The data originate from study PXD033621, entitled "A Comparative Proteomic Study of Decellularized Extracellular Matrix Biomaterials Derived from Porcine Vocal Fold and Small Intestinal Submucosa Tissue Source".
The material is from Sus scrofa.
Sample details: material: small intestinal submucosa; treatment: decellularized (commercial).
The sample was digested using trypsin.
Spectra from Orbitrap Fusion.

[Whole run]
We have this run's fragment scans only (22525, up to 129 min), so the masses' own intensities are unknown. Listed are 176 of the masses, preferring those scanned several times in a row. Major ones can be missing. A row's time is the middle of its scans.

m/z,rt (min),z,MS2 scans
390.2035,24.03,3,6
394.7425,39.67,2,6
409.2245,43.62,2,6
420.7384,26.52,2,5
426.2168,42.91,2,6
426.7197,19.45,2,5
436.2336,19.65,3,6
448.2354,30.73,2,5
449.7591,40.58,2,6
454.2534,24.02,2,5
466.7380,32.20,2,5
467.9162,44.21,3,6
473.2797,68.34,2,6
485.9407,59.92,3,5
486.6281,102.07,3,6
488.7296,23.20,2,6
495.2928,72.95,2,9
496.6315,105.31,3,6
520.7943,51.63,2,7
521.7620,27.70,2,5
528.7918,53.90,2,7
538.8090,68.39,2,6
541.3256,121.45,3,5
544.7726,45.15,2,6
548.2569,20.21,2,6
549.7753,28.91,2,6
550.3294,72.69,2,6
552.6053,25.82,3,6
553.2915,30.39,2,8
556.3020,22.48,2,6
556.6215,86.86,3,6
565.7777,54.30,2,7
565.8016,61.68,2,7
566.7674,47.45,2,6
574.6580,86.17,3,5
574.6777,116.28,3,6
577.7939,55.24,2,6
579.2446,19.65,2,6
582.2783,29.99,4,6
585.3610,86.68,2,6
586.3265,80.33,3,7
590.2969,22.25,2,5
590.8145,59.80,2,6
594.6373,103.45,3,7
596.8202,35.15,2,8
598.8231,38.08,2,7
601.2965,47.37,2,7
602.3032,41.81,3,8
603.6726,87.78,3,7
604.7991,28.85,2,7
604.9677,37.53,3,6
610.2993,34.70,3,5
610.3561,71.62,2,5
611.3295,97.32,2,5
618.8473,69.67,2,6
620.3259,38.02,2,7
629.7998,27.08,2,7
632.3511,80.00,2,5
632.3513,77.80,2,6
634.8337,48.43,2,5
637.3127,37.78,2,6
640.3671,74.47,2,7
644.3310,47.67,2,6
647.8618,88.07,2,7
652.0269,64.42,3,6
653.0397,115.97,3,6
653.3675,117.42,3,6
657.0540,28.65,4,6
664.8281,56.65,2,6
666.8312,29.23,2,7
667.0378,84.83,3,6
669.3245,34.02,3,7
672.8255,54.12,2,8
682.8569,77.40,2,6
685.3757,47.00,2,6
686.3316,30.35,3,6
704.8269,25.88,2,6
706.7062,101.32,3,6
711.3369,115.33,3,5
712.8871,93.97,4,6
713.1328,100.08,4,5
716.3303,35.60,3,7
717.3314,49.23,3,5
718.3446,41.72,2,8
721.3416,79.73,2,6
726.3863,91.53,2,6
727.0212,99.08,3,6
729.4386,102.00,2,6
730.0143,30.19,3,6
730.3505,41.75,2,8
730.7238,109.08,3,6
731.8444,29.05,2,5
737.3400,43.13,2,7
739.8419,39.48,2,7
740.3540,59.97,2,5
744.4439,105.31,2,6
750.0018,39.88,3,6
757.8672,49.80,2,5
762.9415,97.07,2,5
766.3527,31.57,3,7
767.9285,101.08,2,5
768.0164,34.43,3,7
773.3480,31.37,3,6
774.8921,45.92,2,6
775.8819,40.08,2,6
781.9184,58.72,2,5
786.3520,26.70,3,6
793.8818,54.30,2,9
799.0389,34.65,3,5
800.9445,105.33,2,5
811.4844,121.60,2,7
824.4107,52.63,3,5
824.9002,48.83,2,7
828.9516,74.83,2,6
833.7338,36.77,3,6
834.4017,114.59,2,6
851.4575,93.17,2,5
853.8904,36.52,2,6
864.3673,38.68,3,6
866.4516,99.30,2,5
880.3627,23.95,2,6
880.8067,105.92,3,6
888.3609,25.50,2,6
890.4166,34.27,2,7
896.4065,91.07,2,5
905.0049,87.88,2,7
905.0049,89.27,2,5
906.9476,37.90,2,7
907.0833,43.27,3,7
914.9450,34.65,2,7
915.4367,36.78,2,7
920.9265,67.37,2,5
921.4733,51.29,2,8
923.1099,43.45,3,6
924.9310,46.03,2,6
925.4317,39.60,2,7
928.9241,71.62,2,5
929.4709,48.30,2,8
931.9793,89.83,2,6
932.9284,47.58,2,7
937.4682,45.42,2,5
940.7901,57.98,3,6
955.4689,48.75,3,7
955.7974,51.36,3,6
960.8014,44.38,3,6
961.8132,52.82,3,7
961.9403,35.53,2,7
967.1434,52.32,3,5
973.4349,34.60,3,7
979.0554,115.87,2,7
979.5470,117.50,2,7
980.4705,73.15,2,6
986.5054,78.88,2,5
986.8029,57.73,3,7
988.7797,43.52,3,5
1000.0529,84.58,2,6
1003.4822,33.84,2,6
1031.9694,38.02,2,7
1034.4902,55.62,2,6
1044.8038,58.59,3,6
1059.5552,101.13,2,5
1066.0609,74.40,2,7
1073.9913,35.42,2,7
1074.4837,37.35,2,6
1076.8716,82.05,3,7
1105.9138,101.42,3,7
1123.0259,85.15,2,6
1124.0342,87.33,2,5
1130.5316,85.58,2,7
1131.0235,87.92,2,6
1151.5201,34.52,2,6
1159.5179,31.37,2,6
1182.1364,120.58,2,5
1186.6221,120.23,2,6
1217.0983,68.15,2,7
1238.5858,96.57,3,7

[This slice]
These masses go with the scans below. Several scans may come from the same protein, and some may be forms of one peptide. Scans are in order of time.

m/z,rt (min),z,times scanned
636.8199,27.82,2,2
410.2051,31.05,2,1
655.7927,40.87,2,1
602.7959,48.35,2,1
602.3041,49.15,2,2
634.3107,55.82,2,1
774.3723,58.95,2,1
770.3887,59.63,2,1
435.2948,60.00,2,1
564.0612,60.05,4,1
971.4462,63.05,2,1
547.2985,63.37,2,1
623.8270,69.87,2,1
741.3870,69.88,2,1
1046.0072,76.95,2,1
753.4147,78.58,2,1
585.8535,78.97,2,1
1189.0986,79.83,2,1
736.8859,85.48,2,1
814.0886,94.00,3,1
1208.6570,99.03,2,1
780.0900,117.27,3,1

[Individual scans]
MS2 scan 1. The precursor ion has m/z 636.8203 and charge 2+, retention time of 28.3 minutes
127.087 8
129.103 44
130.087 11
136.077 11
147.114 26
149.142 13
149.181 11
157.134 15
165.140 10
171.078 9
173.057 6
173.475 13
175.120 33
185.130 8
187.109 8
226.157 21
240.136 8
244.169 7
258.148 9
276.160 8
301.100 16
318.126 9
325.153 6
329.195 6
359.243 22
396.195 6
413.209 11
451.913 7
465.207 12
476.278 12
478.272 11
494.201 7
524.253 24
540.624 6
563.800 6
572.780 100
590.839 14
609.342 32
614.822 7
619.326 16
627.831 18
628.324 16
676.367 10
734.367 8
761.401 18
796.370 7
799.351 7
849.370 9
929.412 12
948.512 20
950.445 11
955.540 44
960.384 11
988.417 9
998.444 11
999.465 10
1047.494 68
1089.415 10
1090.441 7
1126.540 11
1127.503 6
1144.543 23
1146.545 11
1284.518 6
Sequence: KPPTDEESLEK (prob. 0.99)
Source protein: Glutathione S-transferase (Q29057)
Ions assigned:
| m/z | ion |
|---|---|
| 129.10 | y1-18 |
| 130.09 | y1-17 |
| 147.11 | y1 |
| 226.16 | b2 |
| 258.15 | y2-18 |
| 276.16 | y2 |
| 476.28 | y4 |
| 524.25 | y9^2 |
| 572.78 | y10^2 |
| 627.83 | prec-18^2 |
| 628.32 | prec-17^2 |
| 734.37 | y6 |
| 950.45 | y8 |
| 1047.49 | y9 |
| 1126.54 | b10 |
| 1144.54 | y10 |

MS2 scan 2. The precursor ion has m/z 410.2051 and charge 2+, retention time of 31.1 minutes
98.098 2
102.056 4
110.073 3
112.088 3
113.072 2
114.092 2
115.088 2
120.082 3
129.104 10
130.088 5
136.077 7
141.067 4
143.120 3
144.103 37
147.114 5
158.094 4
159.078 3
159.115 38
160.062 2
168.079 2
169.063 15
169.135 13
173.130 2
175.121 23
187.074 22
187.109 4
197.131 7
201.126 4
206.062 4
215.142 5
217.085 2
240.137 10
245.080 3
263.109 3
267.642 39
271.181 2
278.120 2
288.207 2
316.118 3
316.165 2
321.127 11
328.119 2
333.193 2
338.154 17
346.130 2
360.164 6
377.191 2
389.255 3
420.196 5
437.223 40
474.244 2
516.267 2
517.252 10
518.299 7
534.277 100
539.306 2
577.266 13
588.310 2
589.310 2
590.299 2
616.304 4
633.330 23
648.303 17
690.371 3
Sequence: EGVPVM[Dioxidation]R (prob. 0.90)
Source protein: Neutral alpha-glucosidase AB (GANAB, P79403)
Ions assigned:
| m/z | ion |
|---|---|
| 102.06 | a1 |
| 112.09 | imm. R-17 |
| 158.09 | y1-17 |
| 159.08 | a2 |
| 169.06 | b2-18 |
| 169.14 | VP-28 internal |
| 175.12 | y1 |
| 187.07 | b2 |
| 197.13 | VP internal |
| 263.11 | VM[Dioxidation] internal |
| 267.64 | y4^2 |
| 321.13 | y2-17 |
| 338.15 | y2 |
| 360.16 | PVM[Dioxidation] internal |
| 420.20 | y3-17 |
| 437.22 | y3 |
| 516.27 | y4-18 |
| 517.25 | y4-17 |
| 534.28 | y4 |
| 690.37 | y6 |

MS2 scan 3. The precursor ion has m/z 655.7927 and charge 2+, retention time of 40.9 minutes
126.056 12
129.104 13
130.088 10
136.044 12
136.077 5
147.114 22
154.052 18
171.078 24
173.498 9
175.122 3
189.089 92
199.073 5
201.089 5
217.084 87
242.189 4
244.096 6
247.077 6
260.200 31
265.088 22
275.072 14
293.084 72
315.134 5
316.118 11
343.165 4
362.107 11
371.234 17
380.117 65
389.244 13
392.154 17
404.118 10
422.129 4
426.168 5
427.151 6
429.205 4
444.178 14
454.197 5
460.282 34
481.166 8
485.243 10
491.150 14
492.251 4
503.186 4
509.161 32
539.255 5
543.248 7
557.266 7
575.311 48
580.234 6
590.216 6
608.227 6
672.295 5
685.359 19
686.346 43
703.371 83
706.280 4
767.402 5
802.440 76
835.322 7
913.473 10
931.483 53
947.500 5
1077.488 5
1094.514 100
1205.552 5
Sequence: SEM[Dioxidation]EVQDAELK (prob. 0.90)
Source protein: Proliferation-associated protein 2G4 (PA2G4, A0A8D0PKU8)
Ions assigned:
| m/z | ion |
|---|---|
| 129.10 | y1-18 |
| 130.09 | y1-17 |
| 147.11 | y1 |
| 189.09 | a2 |
| 199.07 | b2-18 |
| 201.09 | AE internal |
| 217.08 | b2 |
| 242.19 | y2-18 |
| 244.10 | QD internal |
| 260.20 | y2 |
| 265.09 | EM[Dioxidation]-28 internal |
| 275.07 | EM[Dioxidation]-18 internal |
| 293.08 | EM[Dioxidation] internal |
| 315.13 | QDA internal |
| 316.12 | DAE internal |
| 343.17 | VQD internal |
| 362.11 | b3-18 |
| 371.23 | y3-18 |
| 380.12 | b3 |
| 389.24 | y3 |
| 392.15 | M[Dioxidation]EV internal |
| 404.12 | EM[Dioxidation]E-18 internal |
| 422.13 | EM[Dioxidation]E internal |
| 429.21 | DAEL internal |
| 444.18 | QDAE internal |
| 460.28 | y4 |
| 481.17 | a4 |
| 491.15 | b4-18 |
| 509.16 | b4 |
| 575.31 | y5 |
| 580.23 | a5 |
| 590.22 | b5-18 |
| 608.23 | b5 |
| 685.36 | y6-18 |
| 686.35 | y6-17 |
| 703.37 | y6 |
| 802.44 | y7 |
| 913.47 | y8-18 |
| 931.48 | y8 |
| 1077.49 | y9-17 |
| 1094.51 | y9 |
| 1205.55 | y10-18 |

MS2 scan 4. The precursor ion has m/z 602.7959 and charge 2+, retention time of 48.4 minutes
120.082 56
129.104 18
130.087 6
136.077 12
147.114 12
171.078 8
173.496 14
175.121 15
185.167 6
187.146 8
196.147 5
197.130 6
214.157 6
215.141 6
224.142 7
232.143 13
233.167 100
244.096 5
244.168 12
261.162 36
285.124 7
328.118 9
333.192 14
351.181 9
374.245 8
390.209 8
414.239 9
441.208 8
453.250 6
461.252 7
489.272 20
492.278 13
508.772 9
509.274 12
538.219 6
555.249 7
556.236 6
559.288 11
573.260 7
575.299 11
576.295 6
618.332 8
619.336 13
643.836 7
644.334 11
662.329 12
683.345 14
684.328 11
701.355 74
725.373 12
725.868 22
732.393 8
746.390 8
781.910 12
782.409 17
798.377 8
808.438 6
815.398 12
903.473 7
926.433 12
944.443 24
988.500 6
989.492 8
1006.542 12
Sequence: FIENPN[Deamidated]DLNK (prob. 0.80); FIENPNDLN[Deamidated]K (prob. 0.15)
Source protein: Glutathione S-transferase (Q29057)
Ions assigned under the best match:
| m/z | ion |
|---|---|
| 120.08 | imm. F |
| 129.10 | y1-18 |
| 130.09 | y1-17 |
| 147.11 | y1 |
| 233.17 | a2 |
| 244.10 | EN internal |
| 261.16 | b2 |
| 328.12 | PN[Deamidated]D internal |
| 351.18 | y6^2 |
| 374.25 | y3 |
| 390.21 | b3 |
| 489.27 | y4 |
| 555.25 | PN[Deamidated]DLN internal |
| 683.35 | y6-18 |
| 684.33 | y6-17 |
| 701.36 | y6 |
| 798.38 | y7-17 |
| 815.40 | y7 |
| 926.43 | b8-18 |
| 944.44 | b8 |

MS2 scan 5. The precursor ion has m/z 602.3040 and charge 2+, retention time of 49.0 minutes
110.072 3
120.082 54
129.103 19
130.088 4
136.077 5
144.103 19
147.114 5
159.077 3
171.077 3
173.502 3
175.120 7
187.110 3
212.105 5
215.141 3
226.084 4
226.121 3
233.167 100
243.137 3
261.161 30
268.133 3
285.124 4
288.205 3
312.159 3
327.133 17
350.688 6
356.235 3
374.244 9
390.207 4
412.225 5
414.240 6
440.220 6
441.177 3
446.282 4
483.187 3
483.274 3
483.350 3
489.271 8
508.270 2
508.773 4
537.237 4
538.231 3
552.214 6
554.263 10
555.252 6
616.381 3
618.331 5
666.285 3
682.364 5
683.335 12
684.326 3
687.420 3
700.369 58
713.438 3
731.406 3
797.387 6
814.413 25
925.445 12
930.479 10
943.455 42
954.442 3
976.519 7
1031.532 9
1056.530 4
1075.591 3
Sequence: FIENPNDLNK (prob. 0.99)
Source protein: Glutathione S-transferase (Q29057)
Ions assigned:
| m/z | ion |
|---|---|
| 120.08 | imm. F |
| 129.10 | y1-18 |
| 130.09 | y1-17 |
| 147.11 | y1 |
| 212.11 | NP internal |
| 215.14 | IE-28 internal |
| 233.17 | a2 |
| 243.14 | IE internal |
| 261.16 | b2 |
| 327.13 | PND internal |
| 350.69 | y6^2 |
| 356.24 | y3-18 |
| 374.24 | y3 |
| 390.21 | b3 |
| 440.22 | PNDL internal |
| 441.18 | NPND internal |
| 489.27 | y4 |
| 554.26 | PNDLN internal |
| 682.36 | y6-18 |
| 700.37 | y6 |
| 797.39 | y7-17 |
| 814.41 | y7 |
| 925.45 | b8-18 |
| 943.46 | b8 |

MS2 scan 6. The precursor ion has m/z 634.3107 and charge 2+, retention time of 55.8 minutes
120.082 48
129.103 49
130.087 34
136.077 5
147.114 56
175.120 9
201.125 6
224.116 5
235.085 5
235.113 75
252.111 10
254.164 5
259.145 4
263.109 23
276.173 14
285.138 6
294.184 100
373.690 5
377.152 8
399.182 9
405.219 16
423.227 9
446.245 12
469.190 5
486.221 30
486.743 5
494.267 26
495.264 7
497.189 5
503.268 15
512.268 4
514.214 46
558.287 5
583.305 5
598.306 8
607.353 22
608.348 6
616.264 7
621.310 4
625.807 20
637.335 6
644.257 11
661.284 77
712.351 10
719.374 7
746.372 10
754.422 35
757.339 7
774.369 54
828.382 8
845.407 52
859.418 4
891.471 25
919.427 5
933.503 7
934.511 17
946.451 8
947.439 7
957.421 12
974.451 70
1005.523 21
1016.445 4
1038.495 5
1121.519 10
Sequence: M[Dioxidation]VNHFIAEFK (prob. 0.70)
Source protein: Heat shock cognate 71 kDa protein isoform X1 (A0A480ECX1), if the peptide is right
Ions assigned:
| m/z | ion |
|---|---|
| 120.08 | imm. F |
| 129.10 | y1-18 |
| 130.09 | y1-17 |
| 147.11 | y1 |
| 224.12 | NH-28 internal |
| 235.11 | a2 |
| 252.11 | NH internal |
| 263.11 | b2 |
| 276.17 | y2-18 |
| 285.14 | HF internal |
| 294.18 | y2 |
| 377.15 | b3 |
| 399.18 | NHF internal |
| 405.22 | y3-18 |
| 423.23 | y3 |
| 446.25 | y7^2 |
| 486.22 | a4 |
| 494.27 | y4 |
| 497.19 | b4-17 |
| 503.27 | y8^2 |
| 512.27 | NHFI internal |
| 514.21 | b4 |
| 607.35 | y5 |
| 625.81 | prec-17^2 |
| 644.26 | b5-17 |
| 661.28 | b5 |
| 746.37 | a6 |
| 754.42 | y6 |
| 757.34 | b6-17 |
| 774.37 | b6 |
| 828.38 | b7-17 |
| 845.41 | b7 |
| 946.45 | a8 |
| 957.42 | b8-17 |
| 974.45 | b8 |
| 1005.52 | y8 |
| 1121.52 | b9 |

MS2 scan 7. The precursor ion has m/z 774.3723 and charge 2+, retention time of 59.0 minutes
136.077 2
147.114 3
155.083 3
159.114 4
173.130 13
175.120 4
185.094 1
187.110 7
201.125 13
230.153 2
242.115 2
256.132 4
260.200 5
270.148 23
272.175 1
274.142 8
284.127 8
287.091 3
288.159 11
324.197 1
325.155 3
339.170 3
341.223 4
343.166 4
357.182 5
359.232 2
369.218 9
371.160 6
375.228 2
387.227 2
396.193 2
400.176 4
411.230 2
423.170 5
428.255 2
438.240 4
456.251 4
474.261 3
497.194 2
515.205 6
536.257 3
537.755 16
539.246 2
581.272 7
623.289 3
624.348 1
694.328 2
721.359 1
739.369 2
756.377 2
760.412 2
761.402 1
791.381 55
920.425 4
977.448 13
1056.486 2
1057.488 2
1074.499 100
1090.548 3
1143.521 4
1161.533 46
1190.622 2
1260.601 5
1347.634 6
Sequence: SLSVSPGEPASISC[Carboxymethyl]R (prob. 0.99)
Source protein: Ig-like domain-containing protein (A0A4X1W4H6)
Ions assigned:
| m/z | ion |
|---|---|
| 155.08 | PG internal |
| 159.11 | SV-28 internal |
| 173.13 | a2 |
| 175.12 | y1 |
| 185.09 | SP internal |
| 187.11 | SV internal |
| 201.13 | b2 |
| 242.12 | SPG internal |
| 256.13 | PAS internal |
| 270.15 | b3-18 |
| 274.14 | SVS internal |
| 284.13 | PGE internal |
| 288.16 | b3 |
| 359.23 | a4 |
| 369.22 | b4-18 |
| 371.16 | SPGE internal |
| 387.23 | b4 |
| 396.19 | y7^2 |
| 423.17 | y3 |
| 456.25 | b5-18 |
| 474.26 | b5 |
| 536.26 | y4 |
| 537.76 | y10^2 |
| 581.27 | y11^2 |
| 623.29 | y5 |
| 694.33 | y6 |
| 739.37 | b8-18 |
| 791.38 | y7 |
| 920.43 | y8 |
| 977.45 | y9 |
| 1056.49 | y10-18 |
| 1057.49 | y10-18 13C |
| 1074.50 | y10 |
| 1143.52 | y11-18 |
| 1161.53 | y11 |
| 1260.60 | y12 |
| 1347.63 | y13 |

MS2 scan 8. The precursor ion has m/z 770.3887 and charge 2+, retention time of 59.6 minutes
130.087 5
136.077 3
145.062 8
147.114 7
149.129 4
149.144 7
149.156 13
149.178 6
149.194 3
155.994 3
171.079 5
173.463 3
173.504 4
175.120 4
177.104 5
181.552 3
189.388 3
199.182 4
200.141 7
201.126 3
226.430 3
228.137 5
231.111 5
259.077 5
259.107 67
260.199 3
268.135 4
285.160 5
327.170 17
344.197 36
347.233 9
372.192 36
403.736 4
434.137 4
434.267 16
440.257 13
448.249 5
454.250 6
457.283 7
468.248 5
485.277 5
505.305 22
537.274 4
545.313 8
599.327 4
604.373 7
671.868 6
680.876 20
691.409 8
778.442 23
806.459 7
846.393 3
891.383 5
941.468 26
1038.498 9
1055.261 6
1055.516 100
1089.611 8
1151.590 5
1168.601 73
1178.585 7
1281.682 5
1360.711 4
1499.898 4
Sequence: SGNIINM[Dioxidation]SSVASSIK (prob. 0.90)
Source protein: Dehydrogenase/reductase SDR family member 6 (BDH2, A0A8D1NLI5)
Ions assigned:
| m/z | ion |
|---|---|
| 130.09 | y1-17 |
| 145.06 | b2 |
| 147.11 | y1 |
| 200.14 | NI-28 internal |
| 201.13 | SI internal |
| 228.14 | NI internal |
| 231.11 | a3 |
| 259.11 | b3 |
| 260.20 | y2 |
| 285.16 | GNI internal |
| 344.20 | a4 |
| 347.23 | y3 |
| 372.19 | b4 |
| 434.27 | y4 |
| 457.28 | a5 |
| 468.25 | b5-17 |
| 485.28 | b5 |
| 505.31 | y5 |
| 599.33 | b6 |
| 604.37 | y6 |
| 691.41 | y7 |
| 778.44 | y8 |
| 941.47 | y9 |
| 1038.50 | y10-17 |
| 1055.52 | y10 |
| 1151.59 | y11-17 |
| 1168.60 | y11 |
| 1281.68 | y12 |

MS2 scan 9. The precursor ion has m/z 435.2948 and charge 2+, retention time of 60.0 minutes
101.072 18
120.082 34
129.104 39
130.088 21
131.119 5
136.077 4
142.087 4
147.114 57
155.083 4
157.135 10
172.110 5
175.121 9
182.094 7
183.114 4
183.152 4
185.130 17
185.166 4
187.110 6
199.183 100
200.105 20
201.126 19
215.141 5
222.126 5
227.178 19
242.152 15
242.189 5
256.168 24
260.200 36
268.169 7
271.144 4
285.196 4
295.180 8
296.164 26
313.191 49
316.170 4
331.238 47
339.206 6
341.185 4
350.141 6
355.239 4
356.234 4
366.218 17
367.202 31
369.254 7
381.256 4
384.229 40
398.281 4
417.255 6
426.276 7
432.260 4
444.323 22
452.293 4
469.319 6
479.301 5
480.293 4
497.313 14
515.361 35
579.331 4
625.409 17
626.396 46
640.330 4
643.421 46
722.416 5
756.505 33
Sequence: ILQAIALK (prob. 0.99)
Source protein: Phosphoglucomutase 2 (PGM2, A0A4X1V2W4)
Ions assigned:
| m/z | ion |
|---|---|
| 101.07 | imm. Q |
| 129.10 | y1-18 |
| 130.09 | y1-17 |
| 147.11 | y1 |
| 157.14 | AI-28 internal |
| 172.11 | QA-28 internal |
| 185.13 | AI internal |
| 199.18 | a2 |
| 200.11 | QA internal |
| 227.18 | b2 |
| 242.15 | LQ internal |
| 242.19 | y2-18 |
| 256.17 | AIA internal |
| 260.20 | y2 |
| 313.19 | LQA internal |
| 331.24 | y3 |
| 355.24 | b3 |
| 369.25 | AIAL internal |
| 384.23 | QAIA internal |
| 398.28 | a4 |
| 426.28 | b4 |
| 444.32 | y4 |
| 515.36 | y5 |
| 626.40 | y6-17 |
| 643.42 | y6 |
| 756.51 | y7 |

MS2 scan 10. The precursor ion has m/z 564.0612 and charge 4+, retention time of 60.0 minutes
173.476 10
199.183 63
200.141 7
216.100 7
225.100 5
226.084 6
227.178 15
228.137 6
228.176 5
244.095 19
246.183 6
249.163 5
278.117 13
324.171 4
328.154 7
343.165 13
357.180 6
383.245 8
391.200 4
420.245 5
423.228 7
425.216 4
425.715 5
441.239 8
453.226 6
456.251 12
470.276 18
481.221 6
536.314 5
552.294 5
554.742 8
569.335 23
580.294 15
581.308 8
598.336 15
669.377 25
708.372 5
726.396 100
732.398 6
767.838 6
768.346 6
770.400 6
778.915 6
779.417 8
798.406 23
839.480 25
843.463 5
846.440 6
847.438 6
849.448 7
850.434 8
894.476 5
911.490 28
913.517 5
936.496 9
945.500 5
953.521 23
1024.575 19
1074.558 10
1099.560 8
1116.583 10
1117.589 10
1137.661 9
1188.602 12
Sequence: IINEVKPTEIYNLGAQSHVK (prob. 0.99)
Source protein: GDP-mannose 4,6 dehydratase (GMDS, A0A4X1SRH9)
Ions assigned:
| m/z | ion |
|---|---|
| 199.18 | a2 |
| 200.14 | IN-28 internal |
| 216.10 | QS internal |
| 225.10 | SH internal |
| 226.08 | NE-18 internal |
| 227.18 | b2 |
| 228.14 | IN internal |
| 244.10 | NE internal |
| 246.18 | y2 |
| 278.12 | YN internal |
| 324.17 | SHV internal |
| 328.15 | PTE internal |
| 343.17 | NEV internal |
| 357.18 | INE internal |
| 383.25 | y3 |
| 391.20 | IYN internal |
| 420.25 | y8^2 |
| 441.24 | PTEI internal |
| 456.25 | INEV internal |
| 470.28 | y4 |
| 569.34 | b5 |
| 581.31 | y5-17 |
| 598.34 | y5 |
| 669.38 | y6 |
| 726.40 | y7 |
| 770.40 | y14-17^2 |
| 778.92 | y14^2 |
| 779.42 | y14^2 13C |
| 839.48 | y8 |
| 936.50 | y9-17 |
| 953.52 | y9 |
| 1024.58 | b9 |
| 1099.56 | y10-17 |
| 1116.58 | y10 |
| 1117.59 | y10 13C |
| 1137.66 | b10 |

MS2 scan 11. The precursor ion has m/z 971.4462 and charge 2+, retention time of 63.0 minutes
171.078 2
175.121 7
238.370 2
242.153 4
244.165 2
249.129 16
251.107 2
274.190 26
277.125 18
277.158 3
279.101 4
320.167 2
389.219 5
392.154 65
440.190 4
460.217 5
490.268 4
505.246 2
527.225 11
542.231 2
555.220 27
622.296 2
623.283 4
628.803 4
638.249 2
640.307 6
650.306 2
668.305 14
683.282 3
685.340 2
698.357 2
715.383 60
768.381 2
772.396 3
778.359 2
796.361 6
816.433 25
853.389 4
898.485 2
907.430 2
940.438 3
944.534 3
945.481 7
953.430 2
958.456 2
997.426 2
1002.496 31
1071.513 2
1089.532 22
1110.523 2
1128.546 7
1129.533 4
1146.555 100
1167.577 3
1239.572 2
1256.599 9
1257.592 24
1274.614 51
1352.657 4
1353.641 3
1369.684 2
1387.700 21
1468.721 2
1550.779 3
Sequence: M[Dioxidation]LDYLQGSGETPQTDVR (prob. 0.85)
Source protein: Neutral alpha-glucosidase AB (GANAB, P79403)
Ions assigned:
| m/z | ion |
|---|---|
| 175.12 | y1 |
| 242.15 | LQ internal |
| 249.13 | a2 |
| 251.11 | DY-28 internal |
| 274.19 | y2 |
| 277.13 | b2 |
| 277.16 | YL internal |
| 279.10 | DY internal |
| 389.22 | y3 |
| 392.15 | b3 |
| 490.27 | y4 |
| 527.23 | a4 |
| 555.22 | b4 |
| 628.80 | y12-18^2 |
| 640.31 | a5 |
| 668.31 | b5 |
| 698.36 | y6-17 |
| 715.38 | y6 |
| 778.36 | b6-18 |
| 796.36 | b6 |
| 816.43 | y7 |
| 853.39 | b7 |
| 945.48 | y8 |
| 1002.50 | y9 |
| 1071.51 | y10-18 |
| 1089.53 | y10 |
| 1128.55 | y11-18 |
| 1129.53 | y11-17 |
| 1146.56 | y11 |
| 1256.60 | y12-18 |
| 1257.59 | y12-17 |
| 1274.61 | y12 |
| 1369.68 | y13-18 |
| 1387.70 | y13 |
| 1550.78 | y14 |

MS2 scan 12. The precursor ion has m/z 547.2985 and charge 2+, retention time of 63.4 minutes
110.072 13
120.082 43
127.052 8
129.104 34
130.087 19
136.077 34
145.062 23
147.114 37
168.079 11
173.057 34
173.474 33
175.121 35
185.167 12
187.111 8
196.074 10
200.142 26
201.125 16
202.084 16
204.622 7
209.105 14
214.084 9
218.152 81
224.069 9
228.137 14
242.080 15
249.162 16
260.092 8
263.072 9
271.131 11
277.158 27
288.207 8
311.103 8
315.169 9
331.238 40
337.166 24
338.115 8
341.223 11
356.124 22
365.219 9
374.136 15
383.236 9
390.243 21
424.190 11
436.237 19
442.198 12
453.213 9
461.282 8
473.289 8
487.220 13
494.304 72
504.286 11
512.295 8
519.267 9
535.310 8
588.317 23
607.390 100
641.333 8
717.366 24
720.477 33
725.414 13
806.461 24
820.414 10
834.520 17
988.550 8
Sequence: DGSNIIYIAK (prob. 0.99)
Source protein: J domain-containing protein (A0A4X1UPE2)
Ions assigned:
| m/z | ion |
|---|---|
| 129.10 | y1-18 |
| 130.09 | y1-17 |
| 136.08 | imm. Y |
| 145.06 | a2 |
| 147.11 | y1 |
| 173.06 | b2 |
| 200.14 | y2-18 |
| 201.13 | y2-17 |
| 202.08 | SN internal |
| 218.15 | y2 |
| 228.14 | NI internal |
| 242.08 | b3-18 |
| 249.16 | IY-28 internal |
| 260.09 | b3 |
| 277.16 | IY internal |
| 315.17 | SNI internal |
| 331.24 | y3 |
| 341.22 | NII internal |
| 356.12 | b4-18 |
| 374.14 | b4 |
| 390.24 | IIY internal |
| 461.28 | y8^2 |
| 487.22 | b5 |
| 494.30 | y4 |
| 504.29 | NIIY internal |
| 607.39 | y5 |
| 720.48 | y6 |
| 834.52 | y7 |

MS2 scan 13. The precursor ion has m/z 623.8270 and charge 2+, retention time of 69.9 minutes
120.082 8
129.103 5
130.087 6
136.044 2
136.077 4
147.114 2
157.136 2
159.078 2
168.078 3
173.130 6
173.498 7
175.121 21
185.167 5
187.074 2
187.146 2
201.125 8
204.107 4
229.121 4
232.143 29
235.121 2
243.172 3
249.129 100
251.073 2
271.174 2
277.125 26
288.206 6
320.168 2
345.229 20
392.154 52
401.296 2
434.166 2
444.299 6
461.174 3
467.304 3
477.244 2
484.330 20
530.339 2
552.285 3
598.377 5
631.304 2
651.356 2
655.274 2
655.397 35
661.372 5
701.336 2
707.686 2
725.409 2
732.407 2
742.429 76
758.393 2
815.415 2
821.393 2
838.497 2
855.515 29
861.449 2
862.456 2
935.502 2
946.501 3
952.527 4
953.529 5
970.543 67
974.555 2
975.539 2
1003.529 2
Sequence: unassigned

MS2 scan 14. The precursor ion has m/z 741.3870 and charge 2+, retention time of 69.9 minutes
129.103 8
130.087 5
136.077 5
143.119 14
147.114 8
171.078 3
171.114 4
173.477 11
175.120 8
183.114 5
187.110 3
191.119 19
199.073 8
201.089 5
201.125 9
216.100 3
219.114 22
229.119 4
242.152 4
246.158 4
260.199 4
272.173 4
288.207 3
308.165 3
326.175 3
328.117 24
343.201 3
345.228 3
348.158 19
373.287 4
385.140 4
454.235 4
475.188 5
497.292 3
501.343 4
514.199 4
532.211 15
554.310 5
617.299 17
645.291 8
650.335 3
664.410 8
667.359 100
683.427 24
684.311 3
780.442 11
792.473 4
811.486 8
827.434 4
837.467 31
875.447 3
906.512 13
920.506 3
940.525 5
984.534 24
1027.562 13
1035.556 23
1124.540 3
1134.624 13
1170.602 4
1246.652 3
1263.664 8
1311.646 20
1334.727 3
Sequence: FAEVENQYQLLK (prob. 0.99)
Source protein: IKBKB interacting protein (IKBIP, A0A8D1S598)
Ions assigned:
| m/z | ion |
|---|---|
| 129.10 | y1-18 |
| 130.09 | y1-17 |
| 136.08 | imm. Y |
| 147.11 | y1 |
| 191.12 | a2 |
| 219.11 | b2 |
| 260.20 | y2 |
| 348.16 | b3 |
| 373.29 | y3 |
| 501.34 | y4 |
| 664.41 | y5 |
| 792.47 | y6 |
| 906.51 | y7 |
| 1035.56 | y8 |
| 1134.62 | y9 |
| 1246.65 | y10-17 |
| 1263.66 | y10 |

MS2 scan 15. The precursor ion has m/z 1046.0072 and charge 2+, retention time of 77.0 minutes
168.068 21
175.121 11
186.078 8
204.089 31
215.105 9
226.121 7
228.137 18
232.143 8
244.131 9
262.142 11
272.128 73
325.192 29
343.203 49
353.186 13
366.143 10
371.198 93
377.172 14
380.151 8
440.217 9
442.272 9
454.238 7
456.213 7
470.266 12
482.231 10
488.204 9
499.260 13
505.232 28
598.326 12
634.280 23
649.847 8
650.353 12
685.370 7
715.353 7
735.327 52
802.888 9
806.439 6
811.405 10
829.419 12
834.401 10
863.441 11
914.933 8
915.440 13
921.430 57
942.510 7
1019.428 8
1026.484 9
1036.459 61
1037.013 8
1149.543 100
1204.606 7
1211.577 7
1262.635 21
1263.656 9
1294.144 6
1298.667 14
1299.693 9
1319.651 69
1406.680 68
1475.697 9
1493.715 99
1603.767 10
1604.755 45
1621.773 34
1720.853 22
Sequence: VDGVVQSSGILDSVTEQDS[Formyl]K (prob. 0.90)
Source protein: Ig-like domain-containing protein (A0A4X1W4H6)
Ions assigned:
| m/z | ion |
|---|---|
| 215.11 | b2 |
| 228.14 | VQ internal |
| 244.13 | a3 |
| 262.14 | y2 |
| 272.13 | b3 |
| 343.20 | a4 |
| 353.19 | b4-18 |
| 371.20 | b4 |
| 377.17 | y3 |
| 442.27 | a5 |
| 470.27 | b5 |
| 488.20 | y4-17 |
| 505.23 | y4 |
| 598.33 | b6 |
| 634.28 | y5 |
| 735.33 | y6 |
| 802.89 | y15-17^2 |
| 811.41 | b9-18 |
| 829.42 | b9 |
| 834.40 | y7 |
| 921.43 | y8 |
| 942.51 | b10 |
| 1019.43 | y9-17 |
| 1036.46 | y9 |
| 1037.01 | prec-18^2 |
| 1149.54 | y10 |
| 1262.64 | y11 |
| 1319.65 | y12 |
| 1406.68 | y13 |
| 1475.70 | y14-18 |
| 1493.72 | y14 |
| 1603.77 | y15-18 |
| 1604.76 | y15-17 |
| 1621.77 | y15 |
| 1720.85 | y16 |

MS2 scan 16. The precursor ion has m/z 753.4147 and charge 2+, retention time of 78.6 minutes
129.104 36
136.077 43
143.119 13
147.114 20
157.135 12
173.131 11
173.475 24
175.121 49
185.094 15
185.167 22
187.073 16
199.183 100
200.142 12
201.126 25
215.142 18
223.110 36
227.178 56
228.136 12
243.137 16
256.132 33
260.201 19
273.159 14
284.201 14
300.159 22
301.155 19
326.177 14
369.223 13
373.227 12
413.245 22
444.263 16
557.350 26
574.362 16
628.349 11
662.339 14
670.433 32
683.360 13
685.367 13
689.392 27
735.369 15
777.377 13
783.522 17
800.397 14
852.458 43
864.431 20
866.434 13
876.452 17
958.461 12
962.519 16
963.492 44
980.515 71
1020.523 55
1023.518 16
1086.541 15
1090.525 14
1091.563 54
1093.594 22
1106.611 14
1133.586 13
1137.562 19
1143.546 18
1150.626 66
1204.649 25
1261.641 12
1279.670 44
Sequence: ILEGIQYDNSILK (prob. 0.99)
Source protein: IKBKB interacting protein (IKBIP, A0A8D1S598)
Ions assigned:
| m/z | ion |
|---|---|
| 129.10 | y1-18 |
| 136.08 | imm. Y |
| 147.11 | y1 |
| 199.18 | a2 |
| 227.18 | b2 |
| 260.20 | y2 |
| 300.16 | LEG internal |
| 413.25 | b4 |
| 574.36 | y5 |
| 689.39 | y6 |
| 852.46 | y7 |
| 963.49 | y8-17 |
| 980.52 | y8 |
| 1093.59 | y9 |
| 1150.63 | y10 |
| 1279.67 | y11 |

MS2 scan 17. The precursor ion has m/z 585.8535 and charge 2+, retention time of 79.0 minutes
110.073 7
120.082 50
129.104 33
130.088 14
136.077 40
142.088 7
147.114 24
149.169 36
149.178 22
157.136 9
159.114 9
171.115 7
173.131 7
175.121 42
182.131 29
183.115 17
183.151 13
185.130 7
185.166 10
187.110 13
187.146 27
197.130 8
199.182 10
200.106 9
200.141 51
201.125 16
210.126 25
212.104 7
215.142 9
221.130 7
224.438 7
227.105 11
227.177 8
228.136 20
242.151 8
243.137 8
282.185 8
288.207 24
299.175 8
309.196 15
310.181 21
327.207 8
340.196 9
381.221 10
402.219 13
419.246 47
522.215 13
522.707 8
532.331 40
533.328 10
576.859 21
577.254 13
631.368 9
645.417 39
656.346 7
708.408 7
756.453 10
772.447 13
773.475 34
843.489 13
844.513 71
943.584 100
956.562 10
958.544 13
Sequence: QVVAQILPFR (prob. 0.99)
Source protein: GDH/6PGL endoplasmic bifunctional protein (A0A8D1M2Y9)
Ions assigned:
| m/z | ion |
|---|---|
| 120.08 | imm. F |
| 171.12 | VA internal |
| 175.12 | y1 |
| 199.18 | IL-28 internal |
| 200.11 | AQ internal |
| 200.14 | a2 |
| 210.13 | b2-18 |
| 227.18 | IL internal |
| 228.14 | b2 |
| 242.15 | QI internal |
| 299.18 | VAQ internal |
| 309.20 | b3-18 |
| 310.18 | b3-17 |
| 327.21 | b3 |
| 381.22 | b4-17 |
| 402.22 | y3-17 |
| 419.25 | y3 |
| 532.33 | y4 |
| 576.86 | prec-18^2 |
| 645.42 | y5 |
| 756.45 | y6-17 |
| 773.48 | y6 |
| 844.51 | y7 |
| 943.58 | y8 |

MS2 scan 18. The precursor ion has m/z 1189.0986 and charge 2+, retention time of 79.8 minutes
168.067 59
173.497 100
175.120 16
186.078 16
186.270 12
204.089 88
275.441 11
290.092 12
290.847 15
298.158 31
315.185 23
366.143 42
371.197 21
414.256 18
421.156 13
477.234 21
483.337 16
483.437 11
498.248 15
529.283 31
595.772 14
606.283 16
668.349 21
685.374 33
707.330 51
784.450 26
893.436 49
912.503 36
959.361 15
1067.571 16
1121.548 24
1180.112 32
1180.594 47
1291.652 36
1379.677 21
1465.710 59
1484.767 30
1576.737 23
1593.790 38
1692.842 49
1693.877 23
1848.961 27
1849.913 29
Sequence: WKVDGVVQSSGILDSVTEQDSK (prob. 0.99)
Source protein: Ig-like domain-containing protein (A0A4X1W4H6)
Ions assigned:
| m/z | ion |
|---|---|
| 298.16 | b2-17 |
| 315.19 | b2 |
| 371.20 | VDGV internal |
| 414.26 | b3 |
| 477.23 | y4 |
| 529.28 | b4 |
| 606.28 | y5 |
| 668.35 | b6-17 |
| 685.37 | b6 |
| 707.33 | y6 |
| 784.45 | b7 |
| 893.44 | y8 |
| 912.50 | b8 |
| 1121.55 | y10 |
| 1180.11 | prec-18^2 |
| 1180.59 | prec-17^2 |
| 1291.65 | y12 |
| 1465.71 | y14 |
| 1484.77 | b14 |
| 1576.74 | y15-17 |
| 1593.79 | y15 |
| 1692.84 | y16 |
| 1848.96 | y18 |

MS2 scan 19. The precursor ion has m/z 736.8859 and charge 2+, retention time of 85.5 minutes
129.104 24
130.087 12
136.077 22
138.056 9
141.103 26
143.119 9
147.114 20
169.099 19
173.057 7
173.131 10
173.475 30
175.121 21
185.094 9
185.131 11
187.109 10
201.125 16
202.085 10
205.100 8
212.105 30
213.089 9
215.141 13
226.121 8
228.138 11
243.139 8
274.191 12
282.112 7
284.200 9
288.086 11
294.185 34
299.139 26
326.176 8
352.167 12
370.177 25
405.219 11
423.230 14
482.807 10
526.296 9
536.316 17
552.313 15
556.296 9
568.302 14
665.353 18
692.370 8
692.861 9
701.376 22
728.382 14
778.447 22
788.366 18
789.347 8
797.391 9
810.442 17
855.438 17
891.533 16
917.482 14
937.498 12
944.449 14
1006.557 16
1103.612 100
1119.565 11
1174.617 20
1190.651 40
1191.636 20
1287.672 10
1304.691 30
Sequence: APNSPDILEIEFK (prob. 0.99)
Source protein: Argininosuccinate synthase (ASS1, A0A4X1TC70)
Ions assigned:
| m/z | ion |
|---|---|
| 129.10 | y1-18 |
| 130.09 | y1-17 |
| 141.10 | a2 |
| 147.11 | y1 |
| 169.10 | b2 |
| 185.09 | SP internal |
| 202.09 | NS internal |
| 212.11 | PN internal |
| 213.09 | PD internal |
| 215.14 | LE-28 internal |
| 243.14 | LE internal |
| 294.19 | y2 |
| 299.14 | PNS internal |
| 326.18 | PDI internal |
| 352.17 | b4-18 |
| 370.18 | b4 |
| 405.22 | y3-18 |
| 423.23 | y3 |
| 536.32 | y4 |
| 552.31 | y9^2 |
| 568.30 | PDILE internal |
| 665.35 | y5 |
| 692.37 | y12-18^2 |
| 692.86 | y12-17^2 |
| 701.38 | y12^2 |
| 728.38 | prec-17^2 |
| 778.45 | y6 |
| 891.53 | y7 |
| 1006.56 | y8 |
| 1103.61 | y9 |
| 1190.65 | y10 |
| 1287.67 | y11-17 |
| 1304.69 | y11 |

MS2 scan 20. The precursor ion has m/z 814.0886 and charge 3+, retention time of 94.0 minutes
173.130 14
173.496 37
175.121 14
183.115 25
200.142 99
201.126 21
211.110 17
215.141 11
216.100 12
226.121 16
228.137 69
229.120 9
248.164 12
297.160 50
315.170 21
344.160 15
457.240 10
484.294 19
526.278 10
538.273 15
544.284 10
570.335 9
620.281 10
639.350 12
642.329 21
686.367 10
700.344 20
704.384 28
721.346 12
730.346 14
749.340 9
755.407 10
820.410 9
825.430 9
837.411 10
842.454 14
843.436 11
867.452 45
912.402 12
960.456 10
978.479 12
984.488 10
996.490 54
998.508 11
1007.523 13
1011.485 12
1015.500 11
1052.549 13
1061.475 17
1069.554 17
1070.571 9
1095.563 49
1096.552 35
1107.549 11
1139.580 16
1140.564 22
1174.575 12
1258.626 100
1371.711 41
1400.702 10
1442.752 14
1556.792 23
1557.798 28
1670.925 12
Sequence: NLSLSQQLNAIYVEYGYHVTK (prob. 0.99)
Source protein: Phosphoglucomutase 2 (PGM2, A0A4X1V2W4)
Ions assigned:
| m/z | ion |
|---|---|
| 173.13 | LS-28 internal |
| 183.12 | LS-18 internal |
| 200.14 | a2 |
| 201.13 | LS internal |
| 211.11 | b2-17 |
| 216.10 | SQ internal |
| 228.14 | b2 |
| 229.12 | VE internal |
| 248.16 | y2 |
| 297.16 | b3-18 |
| 315.17 | b3 |
| 344.16 | SQQ internal |
| 484.29 | y4 |
| 686.37 | y6-18 |
| 704.38 | y6 |
| 867.45 | y7 |
| 978.48 | y8-18 |
| 996.49 | y8 |
| 998.51 | y17-17^2 |
| 1052.55 | b10-17 |
| 1095.56 | y9 |
| 1258.63 | y10 |
| 1371.71 | y11 |
| 1442.75 | y12 |
| 1556.79 | y13 |
| 1557.80 | y13 13C |

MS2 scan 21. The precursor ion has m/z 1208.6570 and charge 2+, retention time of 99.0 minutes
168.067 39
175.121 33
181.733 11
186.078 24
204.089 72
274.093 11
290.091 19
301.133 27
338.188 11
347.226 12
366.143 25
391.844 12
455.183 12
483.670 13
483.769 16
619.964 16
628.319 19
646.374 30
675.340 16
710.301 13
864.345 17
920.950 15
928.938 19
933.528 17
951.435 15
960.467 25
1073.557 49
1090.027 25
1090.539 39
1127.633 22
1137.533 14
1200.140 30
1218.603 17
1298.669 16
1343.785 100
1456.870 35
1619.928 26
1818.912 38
Sequence: YHGPQTLYLPVTLSSIPVFQR (prob. 0.90)
Source protein: Neutral alpha-glucosidase AB (GANAB, P79403)
Ions assigned:
| m/z | ion |
|---|---|
| 175.12 | y1 |
| 301.13 | b2 |
| 646.37 | y5 |
| 933.53 | y8 |
| 960.47 | b8 |
| 1073.56 | b9 |
| 1343.79 | y12 |
| 1456.87 | y13 |
| 1619.93 | y14 |

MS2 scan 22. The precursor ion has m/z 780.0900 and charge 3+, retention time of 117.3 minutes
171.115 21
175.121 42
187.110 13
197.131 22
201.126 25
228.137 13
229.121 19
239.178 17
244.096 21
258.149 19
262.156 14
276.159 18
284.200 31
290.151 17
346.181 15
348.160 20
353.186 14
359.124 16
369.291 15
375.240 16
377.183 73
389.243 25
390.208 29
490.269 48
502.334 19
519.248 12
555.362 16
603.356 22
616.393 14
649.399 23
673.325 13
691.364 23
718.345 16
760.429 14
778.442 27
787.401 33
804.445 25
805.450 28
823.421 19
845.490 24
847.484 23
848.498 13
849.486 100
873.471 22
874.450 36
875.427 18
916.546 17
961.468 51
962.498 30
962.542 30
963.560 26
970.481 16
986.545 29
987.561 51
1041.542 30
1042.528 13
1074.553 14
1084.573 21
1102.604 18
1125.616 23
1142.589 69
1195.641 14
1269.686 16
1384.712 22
Sequence: VALITGITGQDGSYLAEFLLEK (prob. 0.99)
Source protein: GDP-mannose 4,6 dehydratase (GMDS, A0A4X1SRH9)
Ions assigned:
| m/z | ion |
|---|---|
| 171.12 | b2 |
| 258.15 | y2-18 |
| 276.16 | y2 |
| 284.20 | b3 |
| 348.16 | AEF internal |
| 389.24 | y3 |
| 390.21 | EFL internal |
| 502.33 | y4 |
| 555.36 | b6 |
| 649.40 | y5 |
| 760.43 | y6-18 |
| 778.44 | y6 |
| 849.49 | y7 |
| 962.50 | y18-18^2 |
| 1195.64 | b13-18 |
| 1269.69 | y11 |
| 1384.71 | y12 |

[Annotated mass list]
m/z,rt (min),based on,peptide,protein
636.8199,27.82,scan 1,KPPTDEESLEK,Glutathione S-transferase (Q29057)
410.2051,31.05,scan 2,EGVPVM[Dioxidation]R,GANAB
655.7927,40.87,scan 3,SEM[Dioxidation]EVQDAELK,PA2G4
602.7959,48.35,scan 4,FIENPN[Deamidated]DLNK (site uncertain),Glutathione S-transferase (Q29057)
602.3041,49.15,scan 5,FIENPNDLNK,Glutathione S-transferase (Q29057)
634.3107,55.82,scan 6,M[Dioxidation]VNHFIAEFK (uncertain),"Heat shock cognate 71 kDa protein isoform X1 (A0A480ECX1), if the peptide is right"
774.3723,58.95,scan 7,SLSVSPGEPASISC[Carboxymethyl]R,Ig-like domain-containing protein (A0A4X1W4H6)
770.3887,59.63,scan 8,SGNIINM[Dioxidation]SSVASSIK,BDH2
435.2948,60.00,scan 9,ILQAIALK,PGM2
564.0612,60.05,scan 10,IINEVKPTEIYNLGAQSHVK,GMDS
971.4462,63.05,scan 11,M[Dioxidation]LDYLQGSGETPQTDVR,GANAB
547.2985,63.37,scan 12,DGSNIIYIAK,J domain-containing protein (A0A4X1UPE2)
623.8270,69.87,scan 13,unknown,-
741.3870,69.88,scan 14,FAEVENQYQLLK,IKBIP
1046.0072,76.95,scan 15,VDGVVQSSGILDSVTEQDS[Formyl]K,Ig-like domain-containing protein (A0A4X1W4H6)
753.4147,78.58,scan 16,ILEGIQYDNSILK,IKBIP
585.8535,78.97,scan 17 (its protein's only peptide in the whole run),QVVAQILPFR,GDH/6PGL endoplasmic bifunctional protein (A0A8D1M2Y9) (rests on one peptide)
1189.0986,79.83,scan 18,WKVDGVVQSSGILDSVTEQDSK,Ig-like domain-containing protein (A0A4X1W4H6)
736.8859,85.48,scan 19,APNSPDILEIEFK,ASS1
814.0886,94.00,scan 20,NLSLSQQLNAIYVEYGYHVTK,PGM2
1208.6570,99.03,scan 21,YHGPQTLYLPVTLSSIPVFQR,GANAB
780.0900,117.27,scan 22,VALITGITGQDGSYLAEFLLEK,GMDS

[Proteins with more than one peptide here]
- Scans 1, 4 and 5: 2 peptides of Glutathione S-transferase (Q29057). These scans cover residues 34-43 and 205-215 of its 223 residues.
- Scans 2, 11 and 21: 3 peptides of Neutral alpha-glucosidase AB (GANAB, P79403). These scans cover residues 338-354, 721-727 and 785-805 of its 944 residues.
- Scans 7, 15 and 18: 3 peptides of Ig-like domain-containing protein (A0A4X1W4H6). These scans cover residues 30-44 and 171-192 of its 239 residues.
- Scans 9 and 20: 2 peptides of Phosphoglucomutase 2 (PGM2, A0A4X1V2W4). These scans cover residues 395-402 and 470-490 of its 624 residues.
- Scans 10 and 22: 2 peptides of GDP-mannose 4,6 dehydratase (GMDS, A0A4X1SRH9). These scans cover residues 25-46 and 96-115 of its 520 residues.
- Scans 14 and 16: 2 peptides of IKBKB interacting protein (IKBIP, A0A8D1S598). These scans cover residues 68-79 and 323-335 of its 376 residues.